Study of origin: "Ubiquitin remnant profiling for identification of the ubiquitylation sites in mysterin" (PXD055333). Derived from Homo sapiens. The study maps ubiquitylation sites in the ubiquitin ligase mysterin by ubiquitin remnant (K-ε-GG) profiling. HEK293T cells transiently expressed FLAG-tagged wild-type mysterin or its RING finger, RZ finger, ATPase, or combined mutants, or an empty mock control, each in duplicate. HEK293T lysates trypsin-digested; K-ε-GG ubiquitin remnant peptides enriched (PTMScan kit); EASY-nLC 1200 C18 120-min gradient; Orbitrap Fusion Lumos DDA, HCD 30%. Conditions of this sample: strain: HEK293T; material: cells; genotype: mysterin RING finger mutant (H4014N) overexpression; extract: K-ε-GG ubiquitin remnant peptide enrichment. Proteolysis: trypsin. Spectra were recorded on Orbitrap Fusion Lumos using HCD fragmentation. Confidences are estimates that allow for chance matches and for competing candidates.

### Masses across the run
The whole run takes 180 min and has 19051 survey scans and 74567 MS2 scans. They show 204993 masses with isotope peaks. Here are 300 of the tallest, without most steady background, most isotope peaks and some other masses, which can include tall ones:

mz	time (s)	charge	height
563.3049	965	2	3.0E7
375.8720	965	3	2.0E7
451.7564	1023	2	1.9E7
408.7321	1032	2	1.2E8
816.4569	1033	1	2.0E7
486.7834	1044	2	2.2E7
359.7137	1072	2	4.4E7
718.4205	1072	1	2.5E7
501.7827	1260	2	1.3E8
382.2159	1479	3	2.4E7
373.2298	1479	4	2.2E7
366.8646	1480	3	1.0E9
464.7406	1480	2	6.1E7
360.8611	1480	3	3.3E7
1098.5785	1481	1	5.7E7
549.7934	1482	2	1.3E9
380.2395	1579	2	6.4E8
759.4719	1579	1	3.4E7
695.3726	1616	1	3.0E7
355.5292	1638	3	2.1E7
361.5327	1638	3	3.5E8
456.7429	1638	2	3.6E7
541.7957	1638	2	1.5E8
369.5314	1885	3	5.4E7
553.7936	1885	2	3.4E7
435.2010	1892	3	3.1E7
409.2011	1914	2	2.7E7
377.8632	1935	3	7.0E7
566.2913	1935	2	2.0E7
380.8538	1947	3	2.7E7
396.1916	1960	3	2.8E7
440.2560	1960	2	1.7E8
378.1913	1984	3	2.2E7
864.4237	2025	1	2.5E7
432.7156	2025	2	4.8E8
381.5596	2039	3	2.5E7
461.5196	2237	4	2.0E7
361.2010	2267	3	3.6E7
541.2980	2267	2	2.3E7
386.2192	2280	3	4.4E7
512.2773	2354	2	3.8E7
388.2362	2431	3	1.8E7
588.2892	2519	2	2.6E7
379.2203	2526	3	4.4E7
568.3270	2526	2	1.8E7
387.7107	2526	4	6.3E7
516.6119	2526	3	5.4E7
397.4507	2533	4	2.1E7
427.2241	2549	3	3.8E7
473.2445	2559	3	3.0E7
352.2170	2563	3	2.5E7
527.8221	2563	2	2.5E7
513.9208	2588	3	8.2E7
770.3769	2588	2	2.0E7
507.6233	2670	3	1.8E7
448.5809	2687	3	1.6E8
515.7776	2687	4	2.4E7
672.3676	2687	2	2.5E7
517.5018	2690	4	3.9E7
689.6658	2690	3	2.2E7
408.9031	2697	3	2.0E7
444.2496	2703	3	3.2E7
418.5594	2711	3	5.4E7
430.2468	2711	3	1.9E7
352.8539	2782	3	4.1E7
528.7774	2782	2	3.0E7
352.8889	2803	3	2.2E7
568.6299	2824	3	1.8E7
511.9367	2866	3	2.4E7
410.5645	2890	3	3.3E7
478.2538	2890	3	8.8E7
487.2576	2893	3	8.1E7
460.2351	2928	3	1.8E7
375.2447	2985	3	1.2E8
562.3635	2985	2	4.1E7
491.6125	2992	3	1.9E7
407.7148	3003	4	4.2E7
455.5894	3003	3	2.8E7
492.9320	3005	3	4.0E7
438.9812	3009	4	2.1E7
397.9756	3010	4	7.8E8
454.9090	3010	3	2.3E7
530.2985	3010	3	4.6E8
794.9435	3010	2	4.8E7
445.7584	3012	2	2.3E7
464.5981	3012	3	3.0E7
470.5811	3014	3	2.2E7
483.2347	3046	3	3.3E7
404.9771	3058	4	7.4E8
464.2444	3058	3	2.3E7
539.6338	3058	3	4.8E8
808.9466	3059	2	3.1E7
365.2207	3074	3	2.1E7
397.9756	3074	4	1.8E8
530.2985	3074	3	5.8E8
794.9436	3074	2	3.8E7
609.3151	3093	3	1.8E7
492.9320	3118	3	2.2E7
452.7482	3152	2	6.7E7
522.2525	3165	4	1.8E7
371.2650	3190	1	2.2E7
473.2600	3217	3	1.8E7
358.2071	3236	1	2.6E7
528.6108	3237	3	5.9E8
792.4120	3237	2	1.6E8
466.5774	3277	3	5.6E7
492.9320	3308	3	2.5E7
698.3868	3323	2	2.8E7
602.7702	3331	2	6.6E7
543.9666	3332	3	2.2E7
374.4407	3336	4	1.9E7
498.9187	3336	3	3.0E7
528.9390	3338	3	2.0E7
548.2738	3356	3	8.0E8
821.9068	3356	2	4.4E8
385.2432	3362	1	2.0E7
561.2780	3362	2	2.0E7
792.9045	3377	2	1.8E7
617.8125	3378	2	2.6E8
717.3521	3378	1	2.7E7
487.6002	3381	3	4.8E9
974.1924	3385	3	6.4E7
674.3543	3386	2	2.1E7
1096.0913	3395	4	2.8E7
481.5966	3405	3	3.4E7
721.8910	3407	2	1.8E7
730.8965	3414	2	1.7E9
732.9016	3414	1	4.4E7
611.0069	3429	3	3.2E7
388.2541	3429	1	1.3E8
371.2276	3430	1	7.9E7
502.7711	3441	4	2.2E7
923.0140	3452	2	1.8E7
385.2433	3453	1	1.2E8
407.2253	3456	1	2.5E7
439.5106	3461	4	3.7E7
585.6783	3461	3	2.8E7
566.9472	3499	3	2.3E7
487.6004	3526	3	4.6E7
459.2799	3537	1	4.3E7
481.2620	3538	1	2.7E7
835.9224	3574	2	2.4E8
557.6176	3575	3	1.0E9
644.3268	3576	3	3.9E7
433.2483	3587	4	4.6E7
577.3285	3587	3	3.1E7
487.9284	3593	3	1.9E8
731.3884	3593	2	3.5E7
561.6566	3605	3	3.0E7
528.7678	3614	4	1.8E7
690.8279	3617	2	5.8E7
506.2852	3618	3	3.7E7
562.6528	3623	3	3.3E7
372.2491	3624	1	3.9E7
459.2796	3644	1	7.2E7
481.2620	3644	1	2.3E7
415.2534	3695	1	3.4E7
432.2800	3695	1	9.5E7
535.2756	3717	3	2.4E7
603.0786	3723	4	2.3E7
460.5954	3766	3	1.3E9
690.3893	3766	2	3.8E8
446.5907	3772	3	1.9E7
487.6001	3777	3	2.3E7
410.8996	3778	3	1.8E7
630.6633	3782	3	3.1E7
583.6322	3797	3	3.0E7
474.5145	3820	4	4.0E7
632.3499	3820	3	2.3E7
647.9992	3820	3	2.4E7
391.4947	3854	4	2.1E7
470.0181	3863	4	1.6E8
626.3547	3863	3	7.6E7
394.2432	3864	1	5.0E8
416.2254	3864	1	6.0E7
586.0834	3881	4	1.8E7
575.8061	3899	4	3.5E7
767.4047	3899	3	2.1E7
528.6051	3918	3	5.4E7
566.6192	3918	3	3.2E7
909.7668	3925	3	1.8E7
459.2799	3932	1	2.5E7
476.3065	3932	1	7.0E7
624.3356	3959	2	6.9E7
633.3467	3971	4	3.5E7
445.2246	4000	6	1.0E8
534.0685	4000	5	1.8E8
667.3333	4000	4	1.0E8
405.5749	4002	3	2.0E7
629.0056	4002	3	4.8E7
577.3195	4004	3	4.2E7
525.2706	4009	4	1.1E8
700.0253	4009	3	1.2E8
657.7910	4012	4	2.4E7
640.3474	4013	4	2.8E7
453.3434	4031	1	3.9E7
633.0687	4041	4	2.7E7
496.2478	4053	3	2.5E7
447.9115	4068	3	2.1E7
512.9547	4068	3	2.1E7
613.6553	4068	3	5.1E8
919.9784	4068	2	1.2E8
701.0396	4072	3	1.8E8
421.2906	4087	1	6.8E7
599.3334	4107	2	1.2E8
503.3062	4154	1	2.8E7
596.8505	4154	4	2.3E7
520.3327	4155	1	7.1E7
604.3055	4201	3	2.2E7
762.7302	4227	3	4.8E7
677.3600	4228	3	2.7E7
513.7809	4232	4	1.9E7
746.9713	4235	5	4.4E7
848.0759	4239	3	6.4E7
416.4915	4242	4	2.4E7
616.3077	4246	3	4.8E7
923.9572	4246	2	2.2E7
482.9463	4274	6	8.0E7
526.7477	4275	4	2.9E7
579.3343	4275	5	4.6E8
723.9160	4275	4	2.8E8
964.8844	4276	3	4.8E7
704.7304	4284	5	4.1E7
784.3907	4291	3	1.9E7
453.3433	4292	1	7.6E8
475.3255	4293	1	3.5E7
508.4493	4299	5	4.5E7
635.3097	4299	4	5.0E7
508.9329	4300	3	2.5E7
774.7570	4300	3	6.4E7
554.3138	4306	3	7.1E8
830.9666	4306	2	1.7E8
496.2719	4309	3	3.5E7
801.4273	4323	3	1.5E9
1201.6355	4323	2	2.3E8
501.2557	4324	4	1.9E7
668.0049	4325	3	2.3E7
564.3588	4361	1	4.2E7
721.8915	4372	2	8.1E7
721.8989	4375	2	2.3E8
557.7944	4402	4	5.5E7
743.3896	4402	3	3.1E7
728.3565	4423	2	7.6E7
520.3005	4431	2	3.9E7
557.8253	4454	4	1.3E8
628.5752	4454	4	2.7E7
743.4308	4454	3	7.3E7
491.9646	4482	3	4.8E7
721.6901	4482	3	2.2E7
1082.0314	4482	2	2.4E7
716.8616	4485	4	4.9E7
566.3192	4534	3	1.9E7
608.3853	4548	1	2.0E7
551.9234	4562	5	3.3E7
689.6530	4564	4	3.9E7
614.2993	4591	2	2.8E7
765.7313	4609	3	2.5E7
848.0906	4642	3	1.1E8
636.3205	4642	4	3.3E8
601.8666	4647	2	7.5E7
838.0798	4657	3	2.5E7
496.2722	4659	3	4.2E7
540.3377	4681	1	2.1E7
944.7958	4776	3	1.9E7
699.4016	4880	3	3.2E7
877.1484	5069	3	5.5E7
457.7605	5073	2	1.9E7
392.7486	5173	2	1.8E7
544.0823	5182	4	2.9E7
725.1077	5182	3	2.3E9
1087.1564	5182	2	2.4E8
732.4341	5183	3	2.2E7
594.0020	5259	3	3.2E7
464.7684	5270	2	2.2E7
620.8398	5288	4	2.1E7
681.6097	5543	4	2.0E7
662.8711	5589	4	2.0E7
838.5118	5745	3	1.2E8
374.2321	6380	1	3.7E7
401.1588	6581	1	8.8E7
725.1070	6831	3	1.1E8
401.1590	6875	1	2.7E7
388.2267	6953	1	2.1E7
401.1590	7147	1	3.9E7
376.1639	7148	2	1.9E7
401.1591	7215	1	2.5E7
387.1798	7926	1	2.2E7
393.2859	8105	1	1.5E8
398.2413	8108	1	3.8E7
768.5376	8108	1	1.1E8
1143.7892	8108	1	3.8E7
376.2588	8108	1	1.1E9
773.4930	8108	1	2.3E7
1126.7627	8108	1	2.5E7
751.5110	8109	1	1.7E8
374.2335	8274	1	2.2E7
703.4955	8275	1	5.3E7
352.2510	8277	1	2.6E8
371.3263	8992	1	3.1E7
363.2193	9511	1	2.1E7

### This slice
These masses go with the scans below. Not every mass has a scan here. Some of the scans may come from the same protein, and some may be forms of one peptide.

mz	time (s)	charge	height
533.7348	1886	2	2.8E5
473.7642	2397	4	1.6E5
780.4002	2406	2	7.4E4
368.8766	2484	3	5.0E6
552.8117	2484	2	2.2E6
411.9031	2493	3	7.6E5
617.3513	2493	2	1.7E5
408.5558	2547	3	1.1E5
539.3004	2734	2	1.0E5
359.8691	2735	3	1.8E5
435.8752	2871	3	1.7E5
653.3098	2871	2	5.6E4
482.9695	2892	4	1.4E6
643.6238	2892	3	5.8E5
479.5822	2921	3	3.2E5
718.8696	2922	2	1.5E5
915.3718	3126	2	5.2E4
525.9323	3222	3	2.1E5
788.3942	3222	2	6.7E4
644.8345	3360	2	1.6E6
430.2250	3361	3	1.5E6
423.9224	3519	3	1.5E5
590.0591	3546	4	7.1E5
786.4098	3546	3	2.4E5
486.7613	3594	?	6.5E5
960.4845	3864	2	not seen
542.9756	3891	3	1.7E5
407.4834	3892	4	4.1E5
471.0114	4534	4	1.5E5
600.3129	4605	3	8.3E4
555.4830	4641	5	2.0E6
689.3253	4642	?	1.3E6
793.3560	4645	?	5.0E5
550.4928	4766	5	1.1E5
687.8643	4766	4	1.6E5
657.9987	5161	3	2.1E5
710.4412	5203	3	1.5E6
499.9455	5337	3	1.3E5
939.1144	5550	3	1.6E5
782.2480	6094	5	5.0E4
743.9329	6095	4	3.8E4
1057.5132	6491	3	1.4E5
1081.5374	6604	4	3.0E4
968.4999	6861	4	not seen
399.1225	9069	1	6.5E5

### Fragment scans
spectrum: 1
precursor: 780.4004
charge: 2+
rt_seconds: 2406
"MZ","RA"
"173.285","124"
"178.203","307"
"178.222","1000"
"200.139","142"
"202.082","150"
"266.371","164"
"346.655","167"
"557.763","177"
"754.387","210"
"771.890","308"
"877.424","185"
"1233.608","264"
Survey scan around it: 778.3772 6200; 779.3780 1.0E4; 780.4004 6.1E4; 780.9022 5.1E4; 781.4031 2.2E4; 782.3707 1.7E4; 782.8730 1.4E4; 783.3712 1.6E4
Sequence: NLVNK[+114.0429]HSETFTR (tentative, 60%); alternatively anything else (tentative, 40%)
Peak assignments:
y7	877.424
y9	1233.608
a2	200.139
prec-NH3(2+)	771.890

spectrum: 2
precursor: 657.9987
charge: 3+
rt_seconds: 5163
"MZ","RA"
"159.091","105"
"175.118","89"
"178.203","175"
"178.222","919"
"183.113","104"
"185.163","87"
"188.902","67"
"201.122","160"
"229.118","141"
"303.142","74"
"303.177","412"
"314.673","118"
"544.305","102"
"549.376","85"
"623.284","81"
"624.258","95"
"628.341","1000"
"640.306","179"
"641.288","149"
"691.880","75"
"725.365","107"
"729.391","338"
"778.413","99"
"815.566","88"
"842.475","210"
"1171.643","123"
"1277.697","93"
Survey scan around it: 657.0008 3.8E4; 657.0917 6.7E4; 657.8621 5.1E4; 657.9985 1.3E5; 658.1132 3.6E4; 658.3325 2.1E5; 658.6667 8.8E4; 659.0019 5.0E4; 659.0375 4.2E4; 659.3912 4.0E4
Sequence: IDFFDYSK[+114.0429]LTPLDQR (confident, 99%)
Peak assignments:
y1	175.118
y2	303.177
y5	628.341
y5(2+)	314.673
y6	729.391
y7	842.475
y9	1171.643
y11(2+)	725.365
b2	229.118
a2	201.122
int(SK[+114.0429]LT)	544.305

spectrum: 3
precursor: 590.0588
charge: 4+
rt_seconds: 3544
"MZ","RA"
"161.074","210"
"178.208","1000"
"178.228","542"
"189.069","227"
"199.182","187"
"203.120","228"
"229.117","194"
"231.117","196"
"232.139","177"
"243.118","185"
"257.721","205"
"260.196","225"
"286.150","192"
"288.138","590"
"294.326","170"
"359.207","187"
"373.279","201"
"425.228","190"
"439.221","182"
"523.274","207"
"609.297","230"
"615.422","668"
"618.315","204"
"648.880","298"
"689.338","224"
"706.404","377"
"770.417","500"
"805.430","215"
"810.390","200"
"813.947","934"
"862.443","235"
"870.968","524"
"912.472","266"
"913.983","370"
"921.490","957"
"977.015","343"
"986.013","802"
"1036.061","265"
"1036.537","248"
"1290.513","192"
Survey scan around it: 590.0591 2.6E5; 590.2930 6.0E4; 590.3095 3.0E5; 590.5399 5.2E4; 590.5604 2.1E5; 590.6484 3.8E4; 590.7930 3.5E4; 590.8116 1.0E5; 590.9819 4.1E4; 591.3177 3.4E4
Sequence: VGMVETNSQDRPVDDVK[+114.0429]IIK (confident, 98%)
Peak assignments:
y2	260.196
y3	373.279
y4	615.422
y10(2+)	648.880
y11(2+)	706.404
y12(2+)	770.417
y13(2+)	813.947
y14(2+)	870.968
y15(2+)	921.490
y16(2+)	986.013
b3	288.138
y13-NH3(2+)	805.430
y14-NH3(2+)	862.443
y15-H2O(2+)	912.472
y16-H2O(2+)	977.015
int(GM-CO)	161.074
int(GM)	189.069
int(MV-CO)	203.120
int(VE)	229.117
int(MV)	231.117

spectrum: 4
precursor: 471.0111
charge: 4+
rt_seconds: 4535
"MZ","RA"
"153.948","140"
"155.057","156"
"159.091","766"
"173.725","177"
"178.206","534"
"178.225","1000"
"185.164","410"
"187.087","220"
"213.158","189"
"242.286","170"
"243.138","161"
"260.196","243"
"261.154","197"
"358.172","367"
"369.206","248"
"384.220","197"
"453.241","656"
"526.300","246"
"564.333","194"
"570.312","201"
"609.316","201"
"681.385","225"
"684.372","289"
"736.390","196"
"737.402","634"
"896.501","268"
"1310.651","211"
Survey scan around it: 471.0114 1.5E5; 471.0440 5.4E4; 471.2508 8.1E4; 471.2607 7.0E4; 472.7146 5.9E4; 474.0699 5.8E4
Sequence: VLSSQDIK[+114.0429]WALHELK (fairly confident, 90%)
Peak assignments:
y2	260.196
y4	526.300
y7	896.501
b2	213.158
b4-H2O	369.206
a2	185.164
immonium W	159.091

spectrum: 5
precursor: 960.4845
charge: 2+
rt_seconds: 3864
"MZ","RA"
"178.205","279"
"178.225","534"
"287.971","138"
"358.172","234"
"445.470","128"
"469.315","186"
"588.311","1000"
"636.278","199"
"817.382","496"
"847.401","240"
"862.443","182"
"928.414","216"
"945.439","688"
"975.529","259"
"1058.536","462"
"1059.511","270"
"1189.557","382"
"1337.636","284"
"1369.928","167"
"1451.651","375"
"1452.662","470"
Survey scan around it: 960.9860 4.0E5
Sequence: IIK[+114.0429]DFMIQGGDPTGTGR (fairly confident, 90%)
Peak assignments:
y6	588.311
y9	817.382
y10	945.439
y11	1058.536
y12	1189.557
y14	1451.651
y15(2+)	847.401
b3	469.315
b6	862.443
b7	975.529
y10-NH3	928.414
int(K[+114.0429]D)	358.172
int(K[+114.0429]DFM)	636.278
y14 13C	1452.662

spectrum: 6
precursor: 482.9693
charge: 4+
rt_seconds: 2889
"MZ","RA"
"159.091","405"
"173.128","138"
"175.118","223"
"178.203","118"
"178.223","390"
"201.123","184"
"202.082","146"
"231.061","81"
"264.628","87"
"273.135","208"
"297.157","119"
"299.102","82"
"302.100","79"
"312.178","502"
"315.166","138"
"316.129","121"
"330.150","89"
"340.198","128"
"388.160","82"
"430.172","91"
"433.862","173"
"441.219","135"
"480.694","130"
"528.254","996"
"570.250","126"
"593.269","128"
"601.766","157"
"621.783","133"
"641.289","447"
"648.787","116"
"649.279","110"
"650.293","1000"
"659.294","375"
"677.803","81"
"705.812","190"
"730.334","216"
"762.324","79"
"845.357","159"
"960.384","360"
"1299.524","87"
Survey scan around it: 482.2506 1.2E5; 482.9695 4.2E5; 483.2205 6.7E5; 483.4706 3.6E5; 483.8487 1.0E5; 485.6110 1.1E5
Sequence: LSNWEPK[+114.0429]DDAMSEHR (confident, 99%)
Peak assignments:
y1	175.118
y2	312.178
y3	441.219
y4	528.254
y4(2+)	264.628
y5	659.294
y5(2+)	330.150
y6	730.334
y7	845.357
y8	960.384
y8(2+)	480.694
y9(2+)	601.766
y10(2+)	650.293
y10(3+)	433.862
b2	201.123
b3	315.166
y5-H2O	641.289
y11-H2O(2+)	705.812
b3-H2O	297.157
a2	173.128
int(SN)	202.082
int(DD)	231.061
int(DDA)	302.100
int(WE)	316.129
int(PK[+114.0429])	340.198
int(SNW)	388.160
int(NWE)	430.172
int(PK[+114.0429]DD)	570.250
immonium W	159.091

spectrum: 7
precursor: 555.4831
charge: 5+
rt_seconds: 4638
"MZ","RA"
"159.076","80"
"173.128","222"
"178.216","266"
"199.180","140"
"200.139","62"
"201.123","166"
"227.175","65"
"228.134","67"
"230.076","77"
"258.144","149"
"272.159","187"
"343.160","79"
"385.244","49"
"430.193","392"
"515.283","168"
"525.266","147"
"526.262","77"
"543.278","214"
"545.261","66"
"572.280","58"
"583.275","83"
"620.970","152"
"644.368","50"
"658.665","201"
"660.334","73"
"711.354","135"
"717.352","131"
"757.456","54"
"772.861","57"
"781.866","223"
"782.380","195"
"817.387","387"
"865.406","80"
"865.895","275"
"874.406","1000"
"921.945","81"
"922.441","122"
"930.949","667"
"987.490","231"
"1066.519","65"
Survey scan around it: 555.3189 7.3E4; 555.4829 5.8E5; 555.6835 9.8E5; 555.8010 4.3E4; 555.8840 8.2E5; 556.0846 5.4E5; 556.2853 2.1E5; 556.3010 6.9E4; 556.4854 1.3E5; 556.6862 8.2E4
Sequence: TVNDIVSALLNAEDEK[+114.0429]REEEKEK (leaning, 65%); alternatively TVNDIVSALLNAEDEKREEEK[+114.0429]EK (doubtful, 25%)
The fragments leave the site open.
Peak assignments (best match):
y10(2+)	717.352
y11(2+)	781.866
y12(2+)	817.387
y12(3+)	545.261
y13(2+)	874.406
y13(3+)	583.275
y14(2+)	930.949
y14(3+)	620.970
y15(2+)	987.490
y15(3+)	658.665
y17(2+)	1066.519
y17(3+)	711.354
b2	201.123
b4	430.193
b5	543.278
y2-H2O	258.144
y4-H2O	515.283
y11-H2O(2+)	772.861
y13-H2O(2+)	865.406
y13-NH3(2+)	865.895
y14-H2O(2+)	921.945
y14-NH3(2+)	922.441
b5-H2O	525.266
a2	173.128
int(SA)	159.076
int(LL-CO)	199.180
int(LN-CO)	200.139
int(LL)	227.175
int(LN)	228.134
int(ND)	230.076
int(SAL)	272.159
int(NDI)	343.160
int(SALL)	385.244

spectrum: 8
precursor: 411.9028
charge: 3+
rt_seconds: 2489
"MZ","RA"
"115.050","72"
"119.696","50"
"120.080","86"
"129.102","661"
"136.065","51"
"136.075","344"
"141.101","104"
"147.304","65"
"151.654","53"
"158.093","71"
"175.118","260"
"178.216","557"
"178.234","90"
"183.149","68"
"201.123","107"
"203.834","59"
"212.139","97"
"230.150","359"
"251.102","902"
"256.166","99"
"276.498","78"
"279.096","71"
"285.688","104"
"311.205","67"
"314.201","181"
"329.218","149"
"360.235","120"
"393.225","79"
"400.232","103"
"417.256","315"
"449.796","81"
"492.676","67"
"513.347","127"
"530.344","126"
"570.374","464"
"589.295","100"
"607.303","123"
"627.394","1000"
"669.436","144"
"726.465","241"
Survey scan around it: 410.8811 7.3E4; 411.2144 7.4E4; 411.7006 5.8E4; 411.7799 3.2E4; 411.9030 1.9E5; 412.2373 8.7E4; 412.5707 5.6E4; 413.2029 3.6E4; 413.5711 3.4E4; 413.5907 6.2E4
Sequence: DYTKVPIK[+114.0429]R (confident, 99%)
Peak assignments:
y1	175.118
y2	417.256
y3	530.344
y4	627.394
y4(2+)	314.201
y5	726.465
b2	279.096
b5	607.303
y1-NH3	158.093
y2-NH3	400.232
b5-H2O	589.295
a2	251.102
int(TK-H2O)	212.139
int(TK)	230.150
int(TKV-H2O)	311.205
int(TKV)	329.218
immonium Y	136.075

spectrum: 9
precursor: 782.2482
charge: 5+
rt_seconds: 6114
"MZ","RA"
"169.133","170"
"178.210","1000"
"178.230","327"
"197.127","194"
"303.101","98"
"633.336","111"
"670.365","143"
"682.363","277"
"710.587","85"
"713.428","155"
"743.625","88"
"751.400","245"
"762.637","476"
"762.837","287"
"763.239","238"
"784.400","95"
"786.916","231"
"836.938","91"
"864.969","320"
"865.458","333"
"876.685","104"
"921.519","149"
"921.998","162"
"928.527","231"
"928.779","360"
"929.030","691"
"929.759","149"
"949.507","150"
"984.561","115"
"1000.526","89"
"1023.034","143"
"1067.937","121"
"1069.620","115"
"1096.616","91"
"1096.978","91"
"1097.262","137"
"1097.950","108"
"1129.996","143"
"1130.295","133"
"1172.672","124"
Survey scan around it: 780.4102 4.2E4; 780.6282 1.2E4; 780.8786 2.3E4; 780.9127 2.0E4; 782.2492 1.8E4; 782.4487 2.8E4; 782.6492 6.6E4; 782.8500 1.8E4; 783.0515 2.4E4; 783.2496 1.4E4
Sequence: VPPVQVSPLIKLGRYSALFLGVAYGATRYNYLKPR (tentative, 60%); alternatively anything else (tentative, 40%)
Peak assignments:
y12(2+)	751.400
y13(2+)	786.916
y15(2+)	864.969
y16(2+)	921.519
y29(3+)	1096.616
b2	197.127
a2	169.133

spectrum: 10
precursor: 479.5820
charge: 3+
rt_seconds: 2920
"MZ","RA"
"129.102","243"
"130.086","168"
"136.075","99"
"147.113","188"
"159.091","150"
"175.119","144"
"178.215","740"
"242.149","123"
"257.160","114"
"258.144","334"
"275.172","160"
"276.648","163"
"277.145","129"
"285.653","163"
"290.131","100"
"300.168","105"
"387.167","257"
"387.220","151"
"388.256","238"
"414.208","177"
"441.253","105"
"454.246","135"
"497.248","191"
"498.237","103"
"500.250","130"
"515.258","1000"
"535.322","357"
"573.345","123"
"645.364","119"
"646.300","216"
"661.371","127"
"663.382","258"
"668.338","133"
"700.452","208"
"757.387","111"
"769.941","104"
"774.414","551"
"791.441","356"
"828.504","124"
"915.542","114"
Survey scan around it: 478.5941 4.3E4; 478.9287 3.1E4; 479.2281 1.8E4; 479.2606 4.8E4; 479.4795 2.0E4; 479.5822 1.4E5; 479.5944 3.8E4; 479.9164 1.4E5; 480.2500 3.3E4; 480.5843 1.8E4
Sequence: K[+114.0429]GNTMQQFLQK (confident, 99%)
Peak assignments:
y1	147.113
y2	275.172
y3	388.256
y4	535.322
y5	663.382
y6	791.441
b2	300.168
b3	414.208
b4	515.258
b5	646.300
y1-H2O	129.102
y1-NH3	130.086
y2-H2O	257.160
y2-NH3	258.144
y6-NH3	774.414
b4-H2O	497.248
b4-NH3	498.237
int(LQ)	242.149

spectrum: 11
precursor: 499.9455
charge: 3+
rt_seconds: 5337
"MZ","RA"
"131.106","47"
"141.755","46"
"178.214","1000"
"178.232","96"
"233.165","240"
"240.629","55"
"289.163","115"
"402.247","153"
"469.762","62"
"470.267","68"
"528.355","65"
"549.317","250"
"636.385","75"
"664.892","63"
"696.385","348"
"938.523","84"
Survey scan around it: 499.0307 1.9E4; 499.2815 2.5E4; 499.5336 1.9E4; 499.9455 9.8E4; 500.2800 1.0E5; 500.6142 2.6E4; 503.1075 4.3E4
Sequence: LFEGLK[+114.0429]FFLNR (confident, 99%)
Peak assignments:
y2	289.163
y3	402.247
y4	549.317
y5	696.385
y6	938.523
y6(2+)	469.762
a2	233.165
y6(2+) 13C	470.267

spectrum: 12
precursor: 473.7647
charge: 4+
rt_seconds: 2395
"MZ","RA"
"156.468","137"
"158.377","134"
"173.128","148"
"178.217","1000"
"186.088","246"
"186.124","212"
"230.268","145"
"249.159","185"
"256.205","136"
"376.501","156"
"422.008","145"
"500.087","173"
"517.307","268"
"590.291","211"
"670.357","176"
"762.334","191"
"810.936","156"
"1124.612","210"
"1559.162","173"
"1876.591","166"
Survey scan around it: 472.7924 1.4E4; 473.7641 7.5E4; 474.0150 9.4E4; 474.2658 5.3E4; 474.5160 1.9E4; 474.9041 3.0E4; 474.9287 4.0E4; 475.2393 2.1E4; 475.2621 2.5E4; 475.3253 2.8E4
Sequence: ANVINKQEHDIIK[+114.0429]QK (tentative, 50%); alternatively ANVINKQEHDIIKQK[+114.0429] (doubtful, 5%); alternatively anything else (tentative, 45%)
The fragments leave the site open.
Peak assignments (best match):
y3	517.307
y8	1124.612
b2	186.088

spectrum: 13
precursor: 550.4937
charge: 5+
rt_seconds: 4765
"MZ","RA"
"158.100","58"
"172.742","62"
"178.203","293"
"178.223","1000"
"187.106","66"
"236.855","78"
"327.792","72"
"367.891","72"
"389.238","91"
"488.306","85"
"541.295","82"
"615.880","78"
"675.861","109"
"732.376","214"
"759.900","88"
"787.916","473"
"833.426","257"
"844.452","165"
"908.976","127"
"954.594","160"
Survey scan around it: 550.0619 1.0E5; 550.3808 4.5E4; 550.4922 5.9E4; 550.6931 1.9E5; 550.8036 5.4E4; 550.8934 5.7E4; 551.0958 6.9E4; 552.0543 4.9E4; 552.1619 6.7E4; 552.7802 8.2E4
Sequence: ISFHLK[+114.0429]HPQFPAGLEVTDEVLEK (fairly confident, 90%)
Peak assignments:
y3	389.238
y4	488.306
y6	732.376
y7	833.426
b13(2+)	787.916
b14(2+)	844.452
b15(2+)	908.976

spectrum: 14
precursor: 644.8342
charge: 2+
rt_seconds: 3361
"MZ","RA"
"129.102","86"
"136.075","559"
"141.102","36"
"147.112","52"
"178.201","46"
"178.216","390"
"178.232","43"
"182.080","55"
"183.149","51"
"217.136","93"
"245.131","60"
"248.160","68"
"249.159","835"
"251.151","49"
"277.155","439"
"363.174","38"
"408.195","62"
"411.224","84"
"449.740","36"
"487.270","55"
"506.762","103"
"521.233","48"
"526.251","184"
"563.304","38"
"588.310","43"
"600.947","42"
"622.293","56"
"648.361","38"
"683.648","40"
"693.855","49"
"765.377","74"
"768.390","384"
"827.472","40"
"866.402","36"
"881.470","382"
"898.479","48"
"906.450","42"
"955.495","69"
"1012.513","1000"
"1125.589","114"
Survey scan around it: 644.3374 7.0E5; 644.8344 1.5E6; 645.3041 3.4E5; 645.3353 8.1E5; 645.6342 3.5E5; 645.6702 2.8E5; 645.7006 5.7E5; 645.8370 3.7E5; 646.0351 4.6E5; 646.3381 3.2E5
Sequence: YLMLK[+114.0429]DYTK (confident, 99%)
Peak assignments:
y1	147.112
y2	248.160
y3	411.224
y4	526.251
y5	768.390
y6	881.470
y7	1012.513
y7(2+)	506.762
y8	1125.589
y8(2+)	563.304
b2	277.155
b3	408.195
y1-H2O	129.102
a2	249.159
int(LM-CO)	217.136
int(LM)	245.131
int(MLK[+114.0429])	487.270
int(K[+114.0429]DY)	521.233
immonium Y	136.075

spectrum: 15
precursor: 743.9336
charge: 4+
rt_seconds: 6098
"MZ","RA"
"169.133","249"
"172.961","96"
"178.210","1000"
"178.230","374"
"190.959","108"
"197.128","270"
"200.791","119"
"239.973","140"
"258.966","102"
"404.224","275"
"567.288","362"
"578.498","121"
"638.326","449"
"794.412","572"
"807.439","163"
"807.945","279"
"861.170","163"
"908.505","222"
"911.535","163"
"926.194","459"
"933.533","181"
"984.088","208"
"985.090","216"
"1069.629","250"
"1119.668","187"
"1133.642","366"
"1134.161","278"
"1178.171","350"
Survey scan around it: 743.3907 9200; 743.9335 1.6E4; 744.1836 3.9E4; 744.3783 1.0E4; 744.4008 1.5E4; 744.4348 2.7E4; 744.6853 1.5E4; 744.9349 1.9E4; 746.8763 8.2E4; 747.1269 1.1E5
Sequence: VPPVQVSPLIKLGRYSALFLGVAYGATR (fairly confident, 90%)
Peak assignments:
y4	404.224
y5	567.288
y6	638.326
y8	794.412
y21(2+)	1133.642
y26(3+)	926.194
b2	197.128
b27(3+)	933.533
a2	169.133

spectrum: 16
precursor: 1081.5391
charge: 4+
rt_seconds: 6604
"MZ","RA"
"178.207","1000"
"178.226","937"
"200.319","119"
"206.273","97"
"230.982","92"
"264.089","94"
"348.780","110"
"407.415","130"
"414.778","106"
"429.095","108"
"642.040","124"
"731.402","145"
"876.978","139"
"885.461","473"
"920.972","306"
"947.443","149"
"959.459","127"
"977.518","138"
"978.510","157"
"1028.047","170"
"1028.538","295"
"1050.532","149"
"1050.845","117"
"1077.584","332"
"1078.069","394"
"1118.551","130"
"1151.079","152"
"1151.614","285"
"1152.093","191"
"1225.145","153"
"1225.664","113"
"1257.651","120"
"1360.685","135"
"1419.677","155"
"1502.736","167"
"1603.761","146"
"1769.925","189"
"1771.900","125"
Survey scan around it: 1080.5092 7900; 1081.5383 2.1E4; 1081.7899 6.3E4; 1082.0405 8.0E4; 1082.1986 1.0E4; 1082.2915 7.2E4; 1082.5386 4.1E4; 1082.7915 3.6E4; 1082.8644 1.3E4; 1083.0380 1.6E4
Sequence: FTGAGILAMANAGPDTN[+0.9840]GSQFFVTLAPTQWLDGK[+114.0429]HTIFGR (tentative, 50%); alternatively anything else (tentative, 50%)
Peak assignments:
y10	1257.651
y14	1769.925
y14(2+)	885.461
y15(2+)	920.972
y16(2+)	977.518
y17(2+)	1028.047
y18(2+)	1077.584
y23(2+)	1360.685
b8	731.402
b12	1118.551
b17	1603.761

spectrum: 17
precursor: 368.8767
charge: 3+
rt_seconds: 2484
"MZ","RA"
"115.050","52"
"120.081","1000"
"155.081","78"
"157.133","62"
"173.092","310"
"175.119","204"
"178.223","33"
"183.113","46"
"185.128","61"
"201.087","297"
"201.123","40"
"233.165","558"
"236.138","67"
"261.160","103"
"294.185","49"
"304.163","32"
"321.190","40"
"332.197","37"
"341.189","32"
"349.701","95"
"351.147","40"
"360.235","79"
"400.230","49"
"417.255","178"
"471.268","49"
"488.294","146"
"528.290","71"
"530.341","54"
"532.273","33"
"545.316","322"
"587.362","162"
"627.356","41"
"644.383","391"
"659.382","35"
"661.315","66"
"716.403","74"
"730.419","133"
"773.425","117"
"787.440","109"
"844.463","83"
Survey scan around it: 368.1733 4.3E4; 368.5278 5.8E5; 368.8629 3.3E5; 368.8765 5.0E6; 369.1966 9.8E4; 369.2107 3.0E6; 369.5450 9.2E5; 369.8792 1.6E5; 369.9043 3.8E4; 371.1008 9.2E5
Sequence: FIAEVQK[+114.0429]R (confident, 99%)
Peak assignments:
y1	175.119
y2	417.255
y3	545.316
y4	644.383
y5	773.425
y6	844.463
b2	261.160
b3	332.197
y2-NH3	400.230
y3-NH3	528.290
y4-NH3	627.356
a2	233.165
int(IA-CO)	157.133
int(AE-CO)	173.092
int(IA)	185.128
int(AE)	201.087
immonium F	120.081

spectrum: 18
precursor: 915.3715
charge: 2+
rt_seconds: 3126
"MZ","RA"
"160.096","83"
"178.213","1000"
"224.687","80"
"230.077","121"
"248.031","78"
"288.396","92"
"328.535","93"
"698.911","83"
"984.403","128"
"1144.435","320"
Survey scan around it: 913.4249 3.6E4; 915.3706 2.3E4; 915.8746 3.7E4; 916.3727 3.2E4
Sequence: NDDVK[+114.0429]C[+57.0215]FC[+57.0215]C[+57.0215]DGGLR (tentative, 60%); alternatively anything else (tentative, 40%)
Peak assignments:
y8	984.403
y9	1144.435
b2	230.077

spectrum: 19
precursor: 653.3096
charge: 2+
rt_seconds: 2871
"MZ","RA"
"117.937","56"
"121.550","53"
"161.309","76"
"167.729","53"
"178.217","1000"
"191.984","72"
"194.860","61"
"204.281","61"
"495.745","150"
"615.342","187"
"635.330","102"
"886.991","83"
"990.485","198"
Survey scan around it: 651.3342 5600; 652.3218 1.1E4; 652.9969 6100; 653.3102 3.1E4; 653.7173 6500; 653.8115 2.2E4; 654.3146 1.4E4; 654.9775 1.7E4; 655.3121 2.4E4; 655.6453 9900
Sequence: WEPYDPEK[+114.0429]K (leaning, 80%); alternatively WEPYDPEKK[+114.0429] (doubtful, 10%)
The fragments leave the site open.
Peak assignments (best match):
y4	615.342
y7	990.485
y7(2+)	495.745

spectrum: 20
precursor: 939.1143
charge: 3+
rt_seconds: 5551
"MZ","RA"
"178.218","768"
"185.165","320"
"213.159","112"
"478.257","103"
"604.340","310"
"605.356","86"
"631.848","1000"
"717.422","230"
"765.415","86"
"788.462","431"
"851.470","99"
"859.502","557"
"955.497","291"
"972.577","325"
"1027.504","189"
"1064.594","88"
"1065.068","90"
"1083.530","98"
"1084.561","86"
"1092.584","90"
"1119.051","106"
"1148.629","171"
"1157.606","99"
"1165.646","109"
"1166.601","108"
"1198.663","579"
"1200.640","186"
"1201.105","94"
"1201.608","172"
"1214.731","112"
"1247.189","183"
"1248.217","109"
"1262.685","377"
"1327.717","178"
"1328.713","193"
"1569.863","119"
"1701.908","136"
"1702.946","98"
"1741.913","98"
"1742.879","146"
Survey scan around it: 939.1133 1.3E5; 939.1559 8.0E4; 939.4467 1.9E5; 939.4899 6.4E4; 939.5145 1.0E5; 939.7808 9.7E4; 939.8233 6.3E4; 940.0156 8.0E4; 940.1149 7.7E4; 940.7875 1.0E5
Sequence: AGEGTYALDSESC[+57.0215]MEK[+114.0429]LAALSASLAR (fairly confident, 90%)
Peak assignments:
y6	604.340
y7	717.422
y8	788.462
y9	859.502
y10	972.577
y11	1214.731
y19(2+)	1083.530
y20(2+)	1119.051

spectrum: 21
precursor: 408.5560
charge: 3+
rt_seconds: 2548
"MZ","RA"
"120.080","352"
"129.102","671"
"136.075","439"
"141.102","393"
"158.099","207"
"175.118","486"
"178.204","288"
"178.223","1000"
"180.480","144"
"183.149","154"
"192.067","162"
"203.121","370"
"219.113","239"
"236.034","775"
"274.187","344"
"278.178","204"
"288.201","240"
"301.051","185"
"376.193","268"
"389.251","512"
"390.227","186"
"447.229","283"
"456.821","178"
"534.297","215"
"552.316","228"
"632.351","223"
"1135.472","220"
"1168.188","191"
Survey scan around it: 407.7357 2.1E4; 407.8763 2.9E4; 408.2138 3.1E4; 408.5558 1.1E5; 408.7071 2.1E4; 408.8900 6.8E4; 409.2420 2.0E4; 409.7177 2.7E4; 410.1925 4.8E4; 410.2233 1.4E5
Sequence: KWDK[+114.0429]YTIR (fairly confident, 95%); alternatively K[+114.0429]WDKYTIR (doubtful, 5%)
The fragments leave the site open.
Peak assignments (best match):
y1	175.118
y2	288.201
y3	389.251
y4	552.316
y4-H2O	534.297
immonium Y	136.075

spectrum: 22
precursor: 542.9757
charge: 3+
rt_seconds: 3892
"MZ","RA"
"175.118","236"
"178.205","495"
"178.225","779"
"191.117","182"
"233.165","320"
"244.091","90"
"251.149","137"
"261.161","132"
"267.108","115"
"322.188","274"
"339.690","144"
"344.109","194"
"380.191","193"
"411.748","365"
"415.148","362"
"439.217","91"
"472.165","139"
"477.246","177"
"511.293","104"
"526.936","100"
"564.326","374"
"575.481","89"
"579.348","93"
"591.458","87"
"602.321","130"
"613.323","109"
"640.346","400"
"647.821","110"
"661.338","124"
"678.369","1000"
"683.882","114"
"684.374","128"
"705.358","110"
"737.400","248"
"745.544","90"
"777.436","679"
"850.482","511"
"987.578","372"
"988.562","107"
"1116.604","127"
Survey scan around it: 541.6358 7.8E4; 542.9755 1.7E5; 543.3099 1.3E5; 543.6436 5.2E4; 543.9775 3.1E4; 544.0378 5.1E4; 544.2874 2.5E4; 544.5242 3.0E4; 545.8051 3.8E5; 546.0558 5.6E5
Sequence: FLLHEPIVNK[+114.0429]FR (confident, 99%)
Peak assignments:
y1	175.118
y2	322.188
y3	564.326
y4	678.369
y4(2+)	339.690
y5	777.436
y7	987.578
y8	1116.604
y10(2+)	683.882
b2	261.161
b5	640.346
b6	737.400
b7	850.482
y4-NH3	661.338
a2	233.165
int(LH)	251.149
int(HE)	267.108
int(LHE)	380.191
int(LHEP)	477.246

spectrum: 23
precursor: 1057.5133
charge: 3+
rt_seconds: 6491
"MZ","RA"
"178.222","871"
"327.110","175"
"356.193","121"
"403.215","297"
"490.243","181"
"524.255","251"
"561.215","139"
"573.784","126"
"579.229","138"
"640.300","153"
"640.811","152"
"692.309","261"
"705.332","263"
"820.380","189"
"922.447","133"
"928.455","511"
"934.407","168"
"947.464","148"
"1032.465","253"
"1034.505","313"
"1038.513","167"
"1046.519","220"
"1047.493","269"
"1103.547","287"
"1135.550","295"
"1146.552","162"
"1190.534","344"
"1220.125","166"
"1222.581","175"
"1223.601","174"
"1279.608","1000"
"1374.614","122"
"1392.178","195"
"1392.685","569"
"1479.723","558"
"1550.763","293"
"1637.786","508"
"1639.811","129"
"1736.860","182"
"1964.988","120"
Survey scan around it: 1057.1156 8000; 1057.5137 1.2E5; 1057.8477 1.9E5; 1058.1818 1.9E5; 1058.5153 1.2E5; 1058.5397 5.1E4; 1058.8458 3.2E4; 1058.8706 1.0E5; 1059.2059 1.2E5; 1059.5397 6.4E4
Sequence: [-17.0265]-QLYPSC[+57.0215]SFIQNLVSASLGSTSK[+114.0429]NTSPMR (confident, 99%)
Peak assignments:
y3	403.215
y4	490.243
y6	705.332
y7	947.464
y8	1034.505
y9	1135.550
y10	1222.581
y11	1279.608
y11(2+)	640.300
y12	1392.685
y13	1479.723
y14	1550.763
y15	1637.786
y16	1736.860
y19(2+)	1046.519
y22(2+)	1220.125
y25(2+)	1392.178
y25(3+)	928.455
b10-NH3	1190.534
int(IQN)	356.193
int(PSC[+57.0215]SFI)	692.309

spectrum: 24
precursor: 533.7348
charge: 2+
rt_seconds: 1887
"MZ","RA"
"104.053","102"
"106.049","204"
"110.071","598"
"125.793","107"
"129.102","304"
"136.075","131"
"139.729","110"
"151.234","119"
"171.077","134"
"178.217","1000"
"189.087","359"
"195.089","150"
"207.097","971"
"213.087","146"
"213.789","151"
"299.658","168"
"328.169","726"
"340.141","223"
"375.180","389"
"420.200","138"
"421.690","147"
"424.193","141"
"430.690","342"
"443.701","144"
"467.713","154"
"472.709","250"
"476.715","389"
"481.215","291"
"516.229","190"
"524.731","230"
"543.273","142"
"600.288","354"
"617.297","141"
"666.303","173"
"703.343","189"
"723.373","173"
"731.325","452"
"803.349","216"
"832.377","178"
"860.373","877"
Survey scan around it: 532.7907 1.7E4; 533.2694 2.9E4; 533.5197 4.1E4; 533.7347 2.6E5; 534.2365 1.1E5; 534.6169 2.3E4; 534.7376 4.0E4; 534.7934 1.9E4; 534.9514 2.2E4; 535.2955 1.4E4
Sequence: HGYK[+114.0429]METS (confident, 99%)
Peak assignments:
y1	106.049
y2	207.097
b2	195.089
b4	600.288
b5	731.325
b6	860.373
b6(2+)	430.690
b7(2+)	481.215
y2-H2O	189.087
b3-H2O	340.141
b6-H2O(2+)	421.690
b7-NH3(2+)	472.709
a6	832.377
prec-H2O(2+)	524.731
immonium M	104.053
immonium H	110.071
immonium Y	136.075

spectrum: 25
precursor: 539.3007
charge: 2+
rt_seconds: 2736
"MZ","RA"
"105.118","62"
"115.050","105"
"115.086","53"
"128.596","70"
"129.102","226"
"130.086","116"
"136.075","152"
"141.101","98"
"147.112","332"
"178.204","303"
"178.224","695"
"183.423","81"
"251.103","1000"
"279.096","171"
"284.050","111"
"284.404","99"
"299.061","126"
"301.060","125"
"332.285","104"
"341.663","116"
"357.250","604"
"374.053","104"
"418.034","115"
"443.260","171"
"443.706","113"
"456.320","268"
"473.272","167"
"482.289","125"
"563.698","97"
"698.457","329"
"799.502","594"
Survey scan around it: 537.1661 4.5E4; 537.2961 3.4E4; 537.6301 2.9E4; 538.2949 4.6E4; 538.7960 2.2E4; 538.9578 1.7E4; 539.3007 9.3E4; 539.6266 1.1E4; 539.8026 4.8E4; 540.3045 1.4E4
Sequence: DYTK[+114.0429]VPIK (confident, 99%)
Peak assignments:
y1	147.112
y3	357.250
y4	456.320
y5	698.457
y6	799.502
b2	279.096
y1-H2O	129.102
y1-NH3	130.086
y7-NH3(2+)	473.272
a2	251.103
int(TK[+114.0429]V)	443.260
immonium Y	136.075

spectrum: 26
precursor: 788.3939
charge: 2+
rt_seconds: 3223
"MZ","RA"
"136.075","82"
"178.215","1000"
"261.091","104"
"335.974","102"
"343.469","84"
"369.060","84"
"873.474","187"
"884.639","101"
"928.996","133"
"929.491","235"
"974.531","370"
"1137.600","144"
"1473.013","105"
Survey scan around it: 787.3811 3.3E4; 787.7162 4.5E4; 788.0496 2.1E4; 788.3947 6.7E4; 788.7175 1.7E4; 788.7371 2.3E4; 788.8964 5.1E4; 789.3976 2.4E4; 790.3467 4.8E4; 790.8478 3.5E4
Sequence: AGFYYTGVNDK[+114.0429]VK (leaning, 80%); alternatively AGFYYTGVNDKVK[+114.0429] (doubtful, 10%)
The fragments leave the site open.
Peak assignments (best match):
y7	873.474
y8	974.531
y9	1137.600
immonium Y	136.075

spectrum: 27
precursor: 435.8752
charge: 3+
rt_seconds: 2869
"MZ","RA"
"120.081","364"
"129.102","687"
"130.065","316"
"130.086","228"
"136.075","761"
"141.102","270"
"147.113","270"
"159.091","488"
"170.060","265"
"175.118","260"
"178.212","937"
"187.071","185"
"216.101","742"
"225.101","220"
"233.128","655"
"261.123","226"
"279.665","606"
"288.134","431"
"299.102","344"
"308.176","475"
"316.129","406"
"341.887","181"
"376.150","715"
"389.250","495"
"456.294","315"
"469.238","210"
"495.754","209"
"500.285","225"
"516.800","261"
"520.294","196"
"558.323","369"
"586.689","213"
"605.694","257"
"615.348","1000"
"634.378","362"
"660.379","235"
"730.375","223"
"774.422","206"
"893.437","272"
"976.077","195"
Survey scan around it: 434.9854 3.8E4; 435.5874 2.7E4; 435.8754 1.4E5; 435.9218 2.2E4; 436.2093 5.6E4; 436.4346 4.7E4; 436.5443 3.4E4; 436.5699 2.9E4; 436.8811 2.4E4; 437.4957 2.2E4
Sequence: WEPYDPEK[+114.0429]K (confident, 99%)
Peak assignments:
y1	147.113
y2	389.250
y4	615.348
y4(2+)	308.176
y5	730.375
y6	893.437
y7(2+)	495.754
b2	316.129
y1-H2O	129.102
y1-NH3	130.086
y3-H2O	500.285
a2	288.134
int(PYD)	376.150
int(PEK[+114.0429])	469.238
immonium Y	136.075
immonium W	159.091

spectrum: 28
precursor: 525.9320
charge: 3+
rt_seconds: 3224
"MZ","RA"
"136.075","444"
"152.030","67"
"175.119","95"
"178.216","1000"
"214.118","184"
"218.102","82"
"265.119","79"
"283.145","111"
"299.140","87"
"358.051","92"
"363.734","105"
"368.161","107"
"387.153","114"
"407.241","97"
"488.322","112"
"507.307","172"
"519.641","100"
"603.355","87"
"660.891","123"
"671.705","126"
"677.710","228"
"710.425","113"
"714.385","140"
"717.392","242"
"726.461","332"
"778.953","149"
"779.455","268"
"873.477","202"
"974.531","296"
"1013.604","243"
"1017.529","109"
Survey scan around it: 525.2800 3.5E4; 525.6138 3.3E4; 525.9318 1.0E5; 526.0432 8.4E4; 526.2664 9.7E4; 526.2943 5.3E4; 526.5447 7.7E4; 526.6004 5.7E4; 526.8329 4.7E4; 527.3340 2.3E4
Sequence: AGFYYTGVNDK[+114.0429]VK (leaning, 80%); alternatively AGFYYTGVNDKVK[+114.0429] (doubtful, 5%)
The fragments leave the site open.
Peak assignments (best match):
y3	488.322
y4	603.355
y5	717.392
y7	873.477
y8	974.531
int(GFY)	368.161
immonium Y	136.075

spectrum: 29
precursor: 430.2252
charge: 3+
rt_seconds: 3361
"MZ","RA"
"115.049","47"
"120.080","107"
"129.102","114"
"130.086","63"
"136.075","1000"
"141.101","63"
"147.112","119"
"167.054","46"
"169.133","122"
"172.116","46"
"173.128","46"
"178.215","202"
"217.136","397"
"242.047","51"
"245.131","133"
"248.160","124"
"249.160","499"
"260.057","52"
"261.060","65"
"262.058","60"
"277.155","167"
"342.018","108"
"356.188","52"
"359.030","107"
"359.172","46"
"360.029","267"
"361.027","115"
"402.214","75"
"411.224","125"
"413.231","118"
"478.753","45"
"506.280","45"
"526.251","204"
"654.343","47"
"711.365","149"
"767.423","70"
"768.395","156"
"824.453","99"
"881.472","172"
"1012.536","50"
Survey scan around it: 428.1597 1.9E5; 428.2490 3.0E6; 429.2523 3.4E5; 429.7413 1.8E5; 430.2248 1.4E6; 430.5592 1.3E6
The same neutral mass as scan 14, in a different charge state and at about the same time. Shared peaks include scan 14's b2, y1, y2, y3, y4, y5 and y6.
Sequence: YLMLK[+114.0429]DYTK (confident, 99%)
Peak assignments:
y1	147.112
y2	248.160
y3	411.224
y4	526.251
y5	768.395
y6	881.472
b2	277.155
y1-H2O	129.102
y1-NH3	130.086
a2	249.160
int(LM-CO)	217.136
int(LM)	245.131
immonium Y	136.075

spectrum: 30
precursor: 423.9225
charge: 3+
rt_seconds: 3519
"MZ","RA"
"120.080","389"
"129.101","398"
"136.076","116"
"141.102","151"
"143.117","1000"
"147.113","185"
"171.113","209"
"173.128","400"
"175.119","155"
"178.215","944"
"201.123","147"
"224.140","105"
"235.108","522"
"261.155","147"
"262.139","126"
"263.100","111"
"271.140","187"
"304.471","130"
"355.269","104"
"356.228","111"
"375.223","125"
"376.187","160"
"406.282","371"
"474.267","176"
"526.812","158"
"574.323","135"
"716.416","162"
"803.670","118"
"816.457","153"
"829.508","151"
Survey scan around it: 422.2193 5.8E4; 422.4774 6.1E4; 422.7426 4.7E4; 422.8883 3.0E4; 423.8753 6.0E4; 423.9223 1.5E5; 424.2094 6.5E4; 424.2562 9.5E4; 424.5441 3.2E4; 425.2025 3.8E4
Sequence: GIGILK[+114.0429]QAIDK (confident, 99%)
Peak assignments:
y1	147.113
y2	262.139
y3	375.223
y5	574.323
y6	816.457
b2	171.113
y1-H2O	129.101
a2	143.117

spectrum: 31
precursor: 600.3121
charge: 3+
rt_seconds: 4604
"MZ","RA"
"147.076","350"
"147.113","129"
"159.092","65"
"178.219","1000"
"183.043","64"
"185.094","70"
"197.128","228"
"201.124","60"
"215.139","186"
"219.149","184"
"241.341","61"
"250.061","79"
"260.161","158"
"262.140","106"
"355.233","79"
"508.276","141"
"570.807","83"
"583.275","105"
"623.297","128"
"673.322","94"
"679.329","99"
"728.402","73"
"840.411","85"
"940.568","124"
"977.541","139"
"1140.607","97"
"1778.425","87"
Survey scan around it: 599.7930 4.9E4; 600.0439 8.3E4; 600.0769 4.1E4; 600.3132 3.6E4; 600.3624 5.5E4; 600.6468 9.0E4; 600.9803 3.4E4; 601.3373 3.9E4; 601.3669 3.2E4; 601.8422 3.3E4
Sequence: EIDSTLYK[+114.0429]NLFVDK (fairly confident, 90%)
Peak assignments:
y1	147.113
y2	262.140
y4	508.276
y7	977.541
y8	1140.607
y8(2+)	570.807
a2	215.139

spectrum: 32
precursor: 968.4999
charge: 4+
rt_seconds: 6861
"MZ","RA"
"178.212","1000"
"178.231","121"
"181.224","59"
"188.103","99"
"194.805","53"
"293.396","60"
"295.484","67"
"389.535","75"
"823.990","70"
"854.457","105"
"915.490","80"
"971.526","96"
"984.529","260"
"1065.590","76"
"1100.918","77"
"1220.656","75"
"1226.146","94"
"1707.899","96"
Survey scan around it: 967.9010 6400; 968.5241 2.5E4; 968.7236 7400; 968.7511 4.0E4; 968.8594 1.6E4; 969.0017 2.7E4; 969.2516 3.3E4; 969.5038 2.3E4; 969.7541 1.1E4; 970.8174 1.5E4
Sequence: unassigned

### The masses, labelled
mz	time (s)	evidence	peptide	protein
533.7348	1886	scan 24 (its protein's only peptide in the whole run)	HGYK[+114.0429]METS	SEM1 (rests on one peptide)
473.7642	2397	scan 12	ANVINKQEHDIIK[+114.0429]QK (uncertain)	BIRC2, if the peptide is right
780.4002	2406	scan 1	NLVNK[+114.0429]HSETFTR (uncertain)	COPS3, if the peptide is right
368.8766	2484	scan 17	FIAEVQK[+114.0429]R	MAGED1
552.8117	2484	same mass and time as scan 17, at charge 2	FIAEVQK[+114.0429]R	MAGED1
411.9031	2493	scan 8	DYTKVPIK[+114.0429]R	MAGED1
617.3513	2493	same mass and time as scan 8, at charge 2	DYTKVPIK[+114.0429]R	MAGED1
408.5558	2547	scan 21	KWDK[+114.0429]YTIR (site uncertain)	FAM50A (or a close relative)
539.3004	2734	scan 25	DYTK[+114.0429]VPIK	MAGED1
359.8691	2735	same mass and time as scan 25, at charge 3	DYTK[+114.0429]VPIK	MAGED1
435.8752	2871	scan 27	WEPYDPEK[+114.0429]K	FAM50A
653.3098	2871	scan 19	WEPYDPEK[+114.0429]K (site uncertain)	FAM50A
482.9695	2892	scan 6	LSNWEPK[+114.0429]DDAMSEHR	BIRC2
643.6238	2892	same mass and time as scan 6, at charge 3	LSNWEPK[+114.0429]DDAMSEHR	BIRC2
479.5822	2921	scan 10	K[+114.0429]GNTMQQFLQK	FAM50A
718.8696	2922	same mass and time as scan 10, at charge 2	K[+114.0429]GNTMQQFLQK	FAM50A
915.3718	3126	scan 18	NDDVK[+114.0429]C[+57.0215]FC[+57.0215]C[+57.0215]DGGLR (uncertain)	BIRC2, if the peptide is right
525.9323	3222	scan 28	AGFYYTGVNDK[+114.0429]VK (site uncertain)	BIRC2 (or a close relative)
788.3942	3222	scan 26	AGFYYTGVNDK[+114.0429]VK (site uncertain)	BIRC2 (or a close relative)
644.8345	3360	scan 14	YLMLK[+114.0429]DYTK	MAGED1
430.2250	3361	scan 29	YLMLK[+114.0429]DYTK	MAGED1
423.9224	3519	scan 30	GIGILK[+114.0429]QAIDK	COPS3
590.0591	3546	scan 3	VGMVETNSQDRPVDDVK[+114.0429]IIK	PPIL1
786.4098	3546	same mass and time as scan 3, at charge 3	VGMVETNSQDRPVDDVK[+114.0429]IIK	PPIL1
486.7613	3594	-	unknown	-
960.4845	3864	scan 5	IIK[+114.0429]DFMIQGGDPTGTGR	PPIL1
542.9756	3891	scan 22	FLLHEPIVNK[+114.0429]FR	PES1
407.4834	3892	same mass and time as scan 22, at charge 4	FLLHEPIVNK[+114.0429]FR	PES1
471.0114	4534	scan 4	VLSSQDIK[+114.0429]WALHELK	RNF216
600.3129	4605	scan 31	EIDSTLYK[+114.0429]NLFVDK	BIRC2
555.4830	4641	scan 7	TVNDIVSALLNAEDEK[+114.0429]REEEKEK (site uncertain)	BIRC2
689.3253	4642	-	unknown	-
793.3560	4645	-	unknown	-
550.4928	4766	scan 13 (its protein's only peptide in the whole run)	ISFHLK[+114.0429]HPQFPAGLEVTDEVLEK	HIP1R (rests on one peptide)
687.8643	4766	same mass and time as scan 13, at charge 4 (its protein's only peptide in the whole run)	ISFHLK[+114.0429]HPQFPAGLEVTDEVLEK	HIP1R (rests on one peptide)
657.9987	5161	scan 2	IDFFDYSK[+114.0429]LTPLDQR	RNF216
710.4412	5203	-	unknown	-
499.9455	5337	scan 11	LFEGLK[+114.0429]FFLNR	PES1
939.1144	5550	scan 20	AGEGTYALDSESC[+57.0215]MEK[+114.0429]LAALSASLAR	PES1
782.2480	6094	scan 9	VPPVQVSPLIKLGRYSALFLGVAYGATRYNYLKPR (uncertain)	ATP5ME, if the peptide is right
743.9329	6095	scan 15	VPPVQVSPLIKLGRYSALFLGVAYGATR	ATP5ME
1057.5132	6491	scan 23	[-17.0265]-QLYPSC[+57.0215]SFIQNLVSASLGSTSK[+114.0429]NTSPMR	BIRC2
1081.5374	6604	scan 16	FTGAGILAMANAGPDTN[+0.9840]GSQFFVTLAPTQWLDGK[+114.0429]HTIFGR (uncertain)	PPIL1, if the peptide is right
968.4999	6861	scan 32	unknown	-
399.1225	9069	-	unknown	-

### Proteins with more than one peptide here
- Scans 2 and 4: 2 peptides of E3 ubiquitin-protein ligase RNF216 (RNF216, Q9NWF9). These scans cover residues 355-369 and 384-398 of its 866 residues.
- Scans 3 and 5: 2 peptides of Peptidyl-prolyl cis-trans isomerase-like 1 (PPIL1, Q9Y3C6). These scans cover residues 56-72 and 142-161 of its 166 residues. Scan 16 may belong here too.
- Scans 6, 7, 23, 26, 28 and 31: 5 peptides of Baculoviral IAP repeat-containing protein 2 (BIRC2, Q13490). These scans cover residues 70-82, 105-132, 227-241, 426-448 and 530-543 of its 618 residues. 1 of the peptides could also come from a close relative. Scans 12 and 18 may belong here too.
- Scans 8, 14, 17, 25 and 29: 4 peptides of Melanoma-associated antigen D1 (MAGED1, Q9Y5V3). These scans cover residues 481-494 and 650-657 of its 778 residues.
- Scans 10, 19, 21 and 27: 3 peptides of Protein FAM50A (FAM50A, Q14320). These scans cover residues 219-229 and 324-339 of its 339 residues. 1 of the peptides could also come from a close relative.
- Scans 11, 20 and 22: 3 peptides of Pescadillo homolog (PES1, O00541). These scans cover residues 72-83, 260-285 and 326-336 of its 588 residues.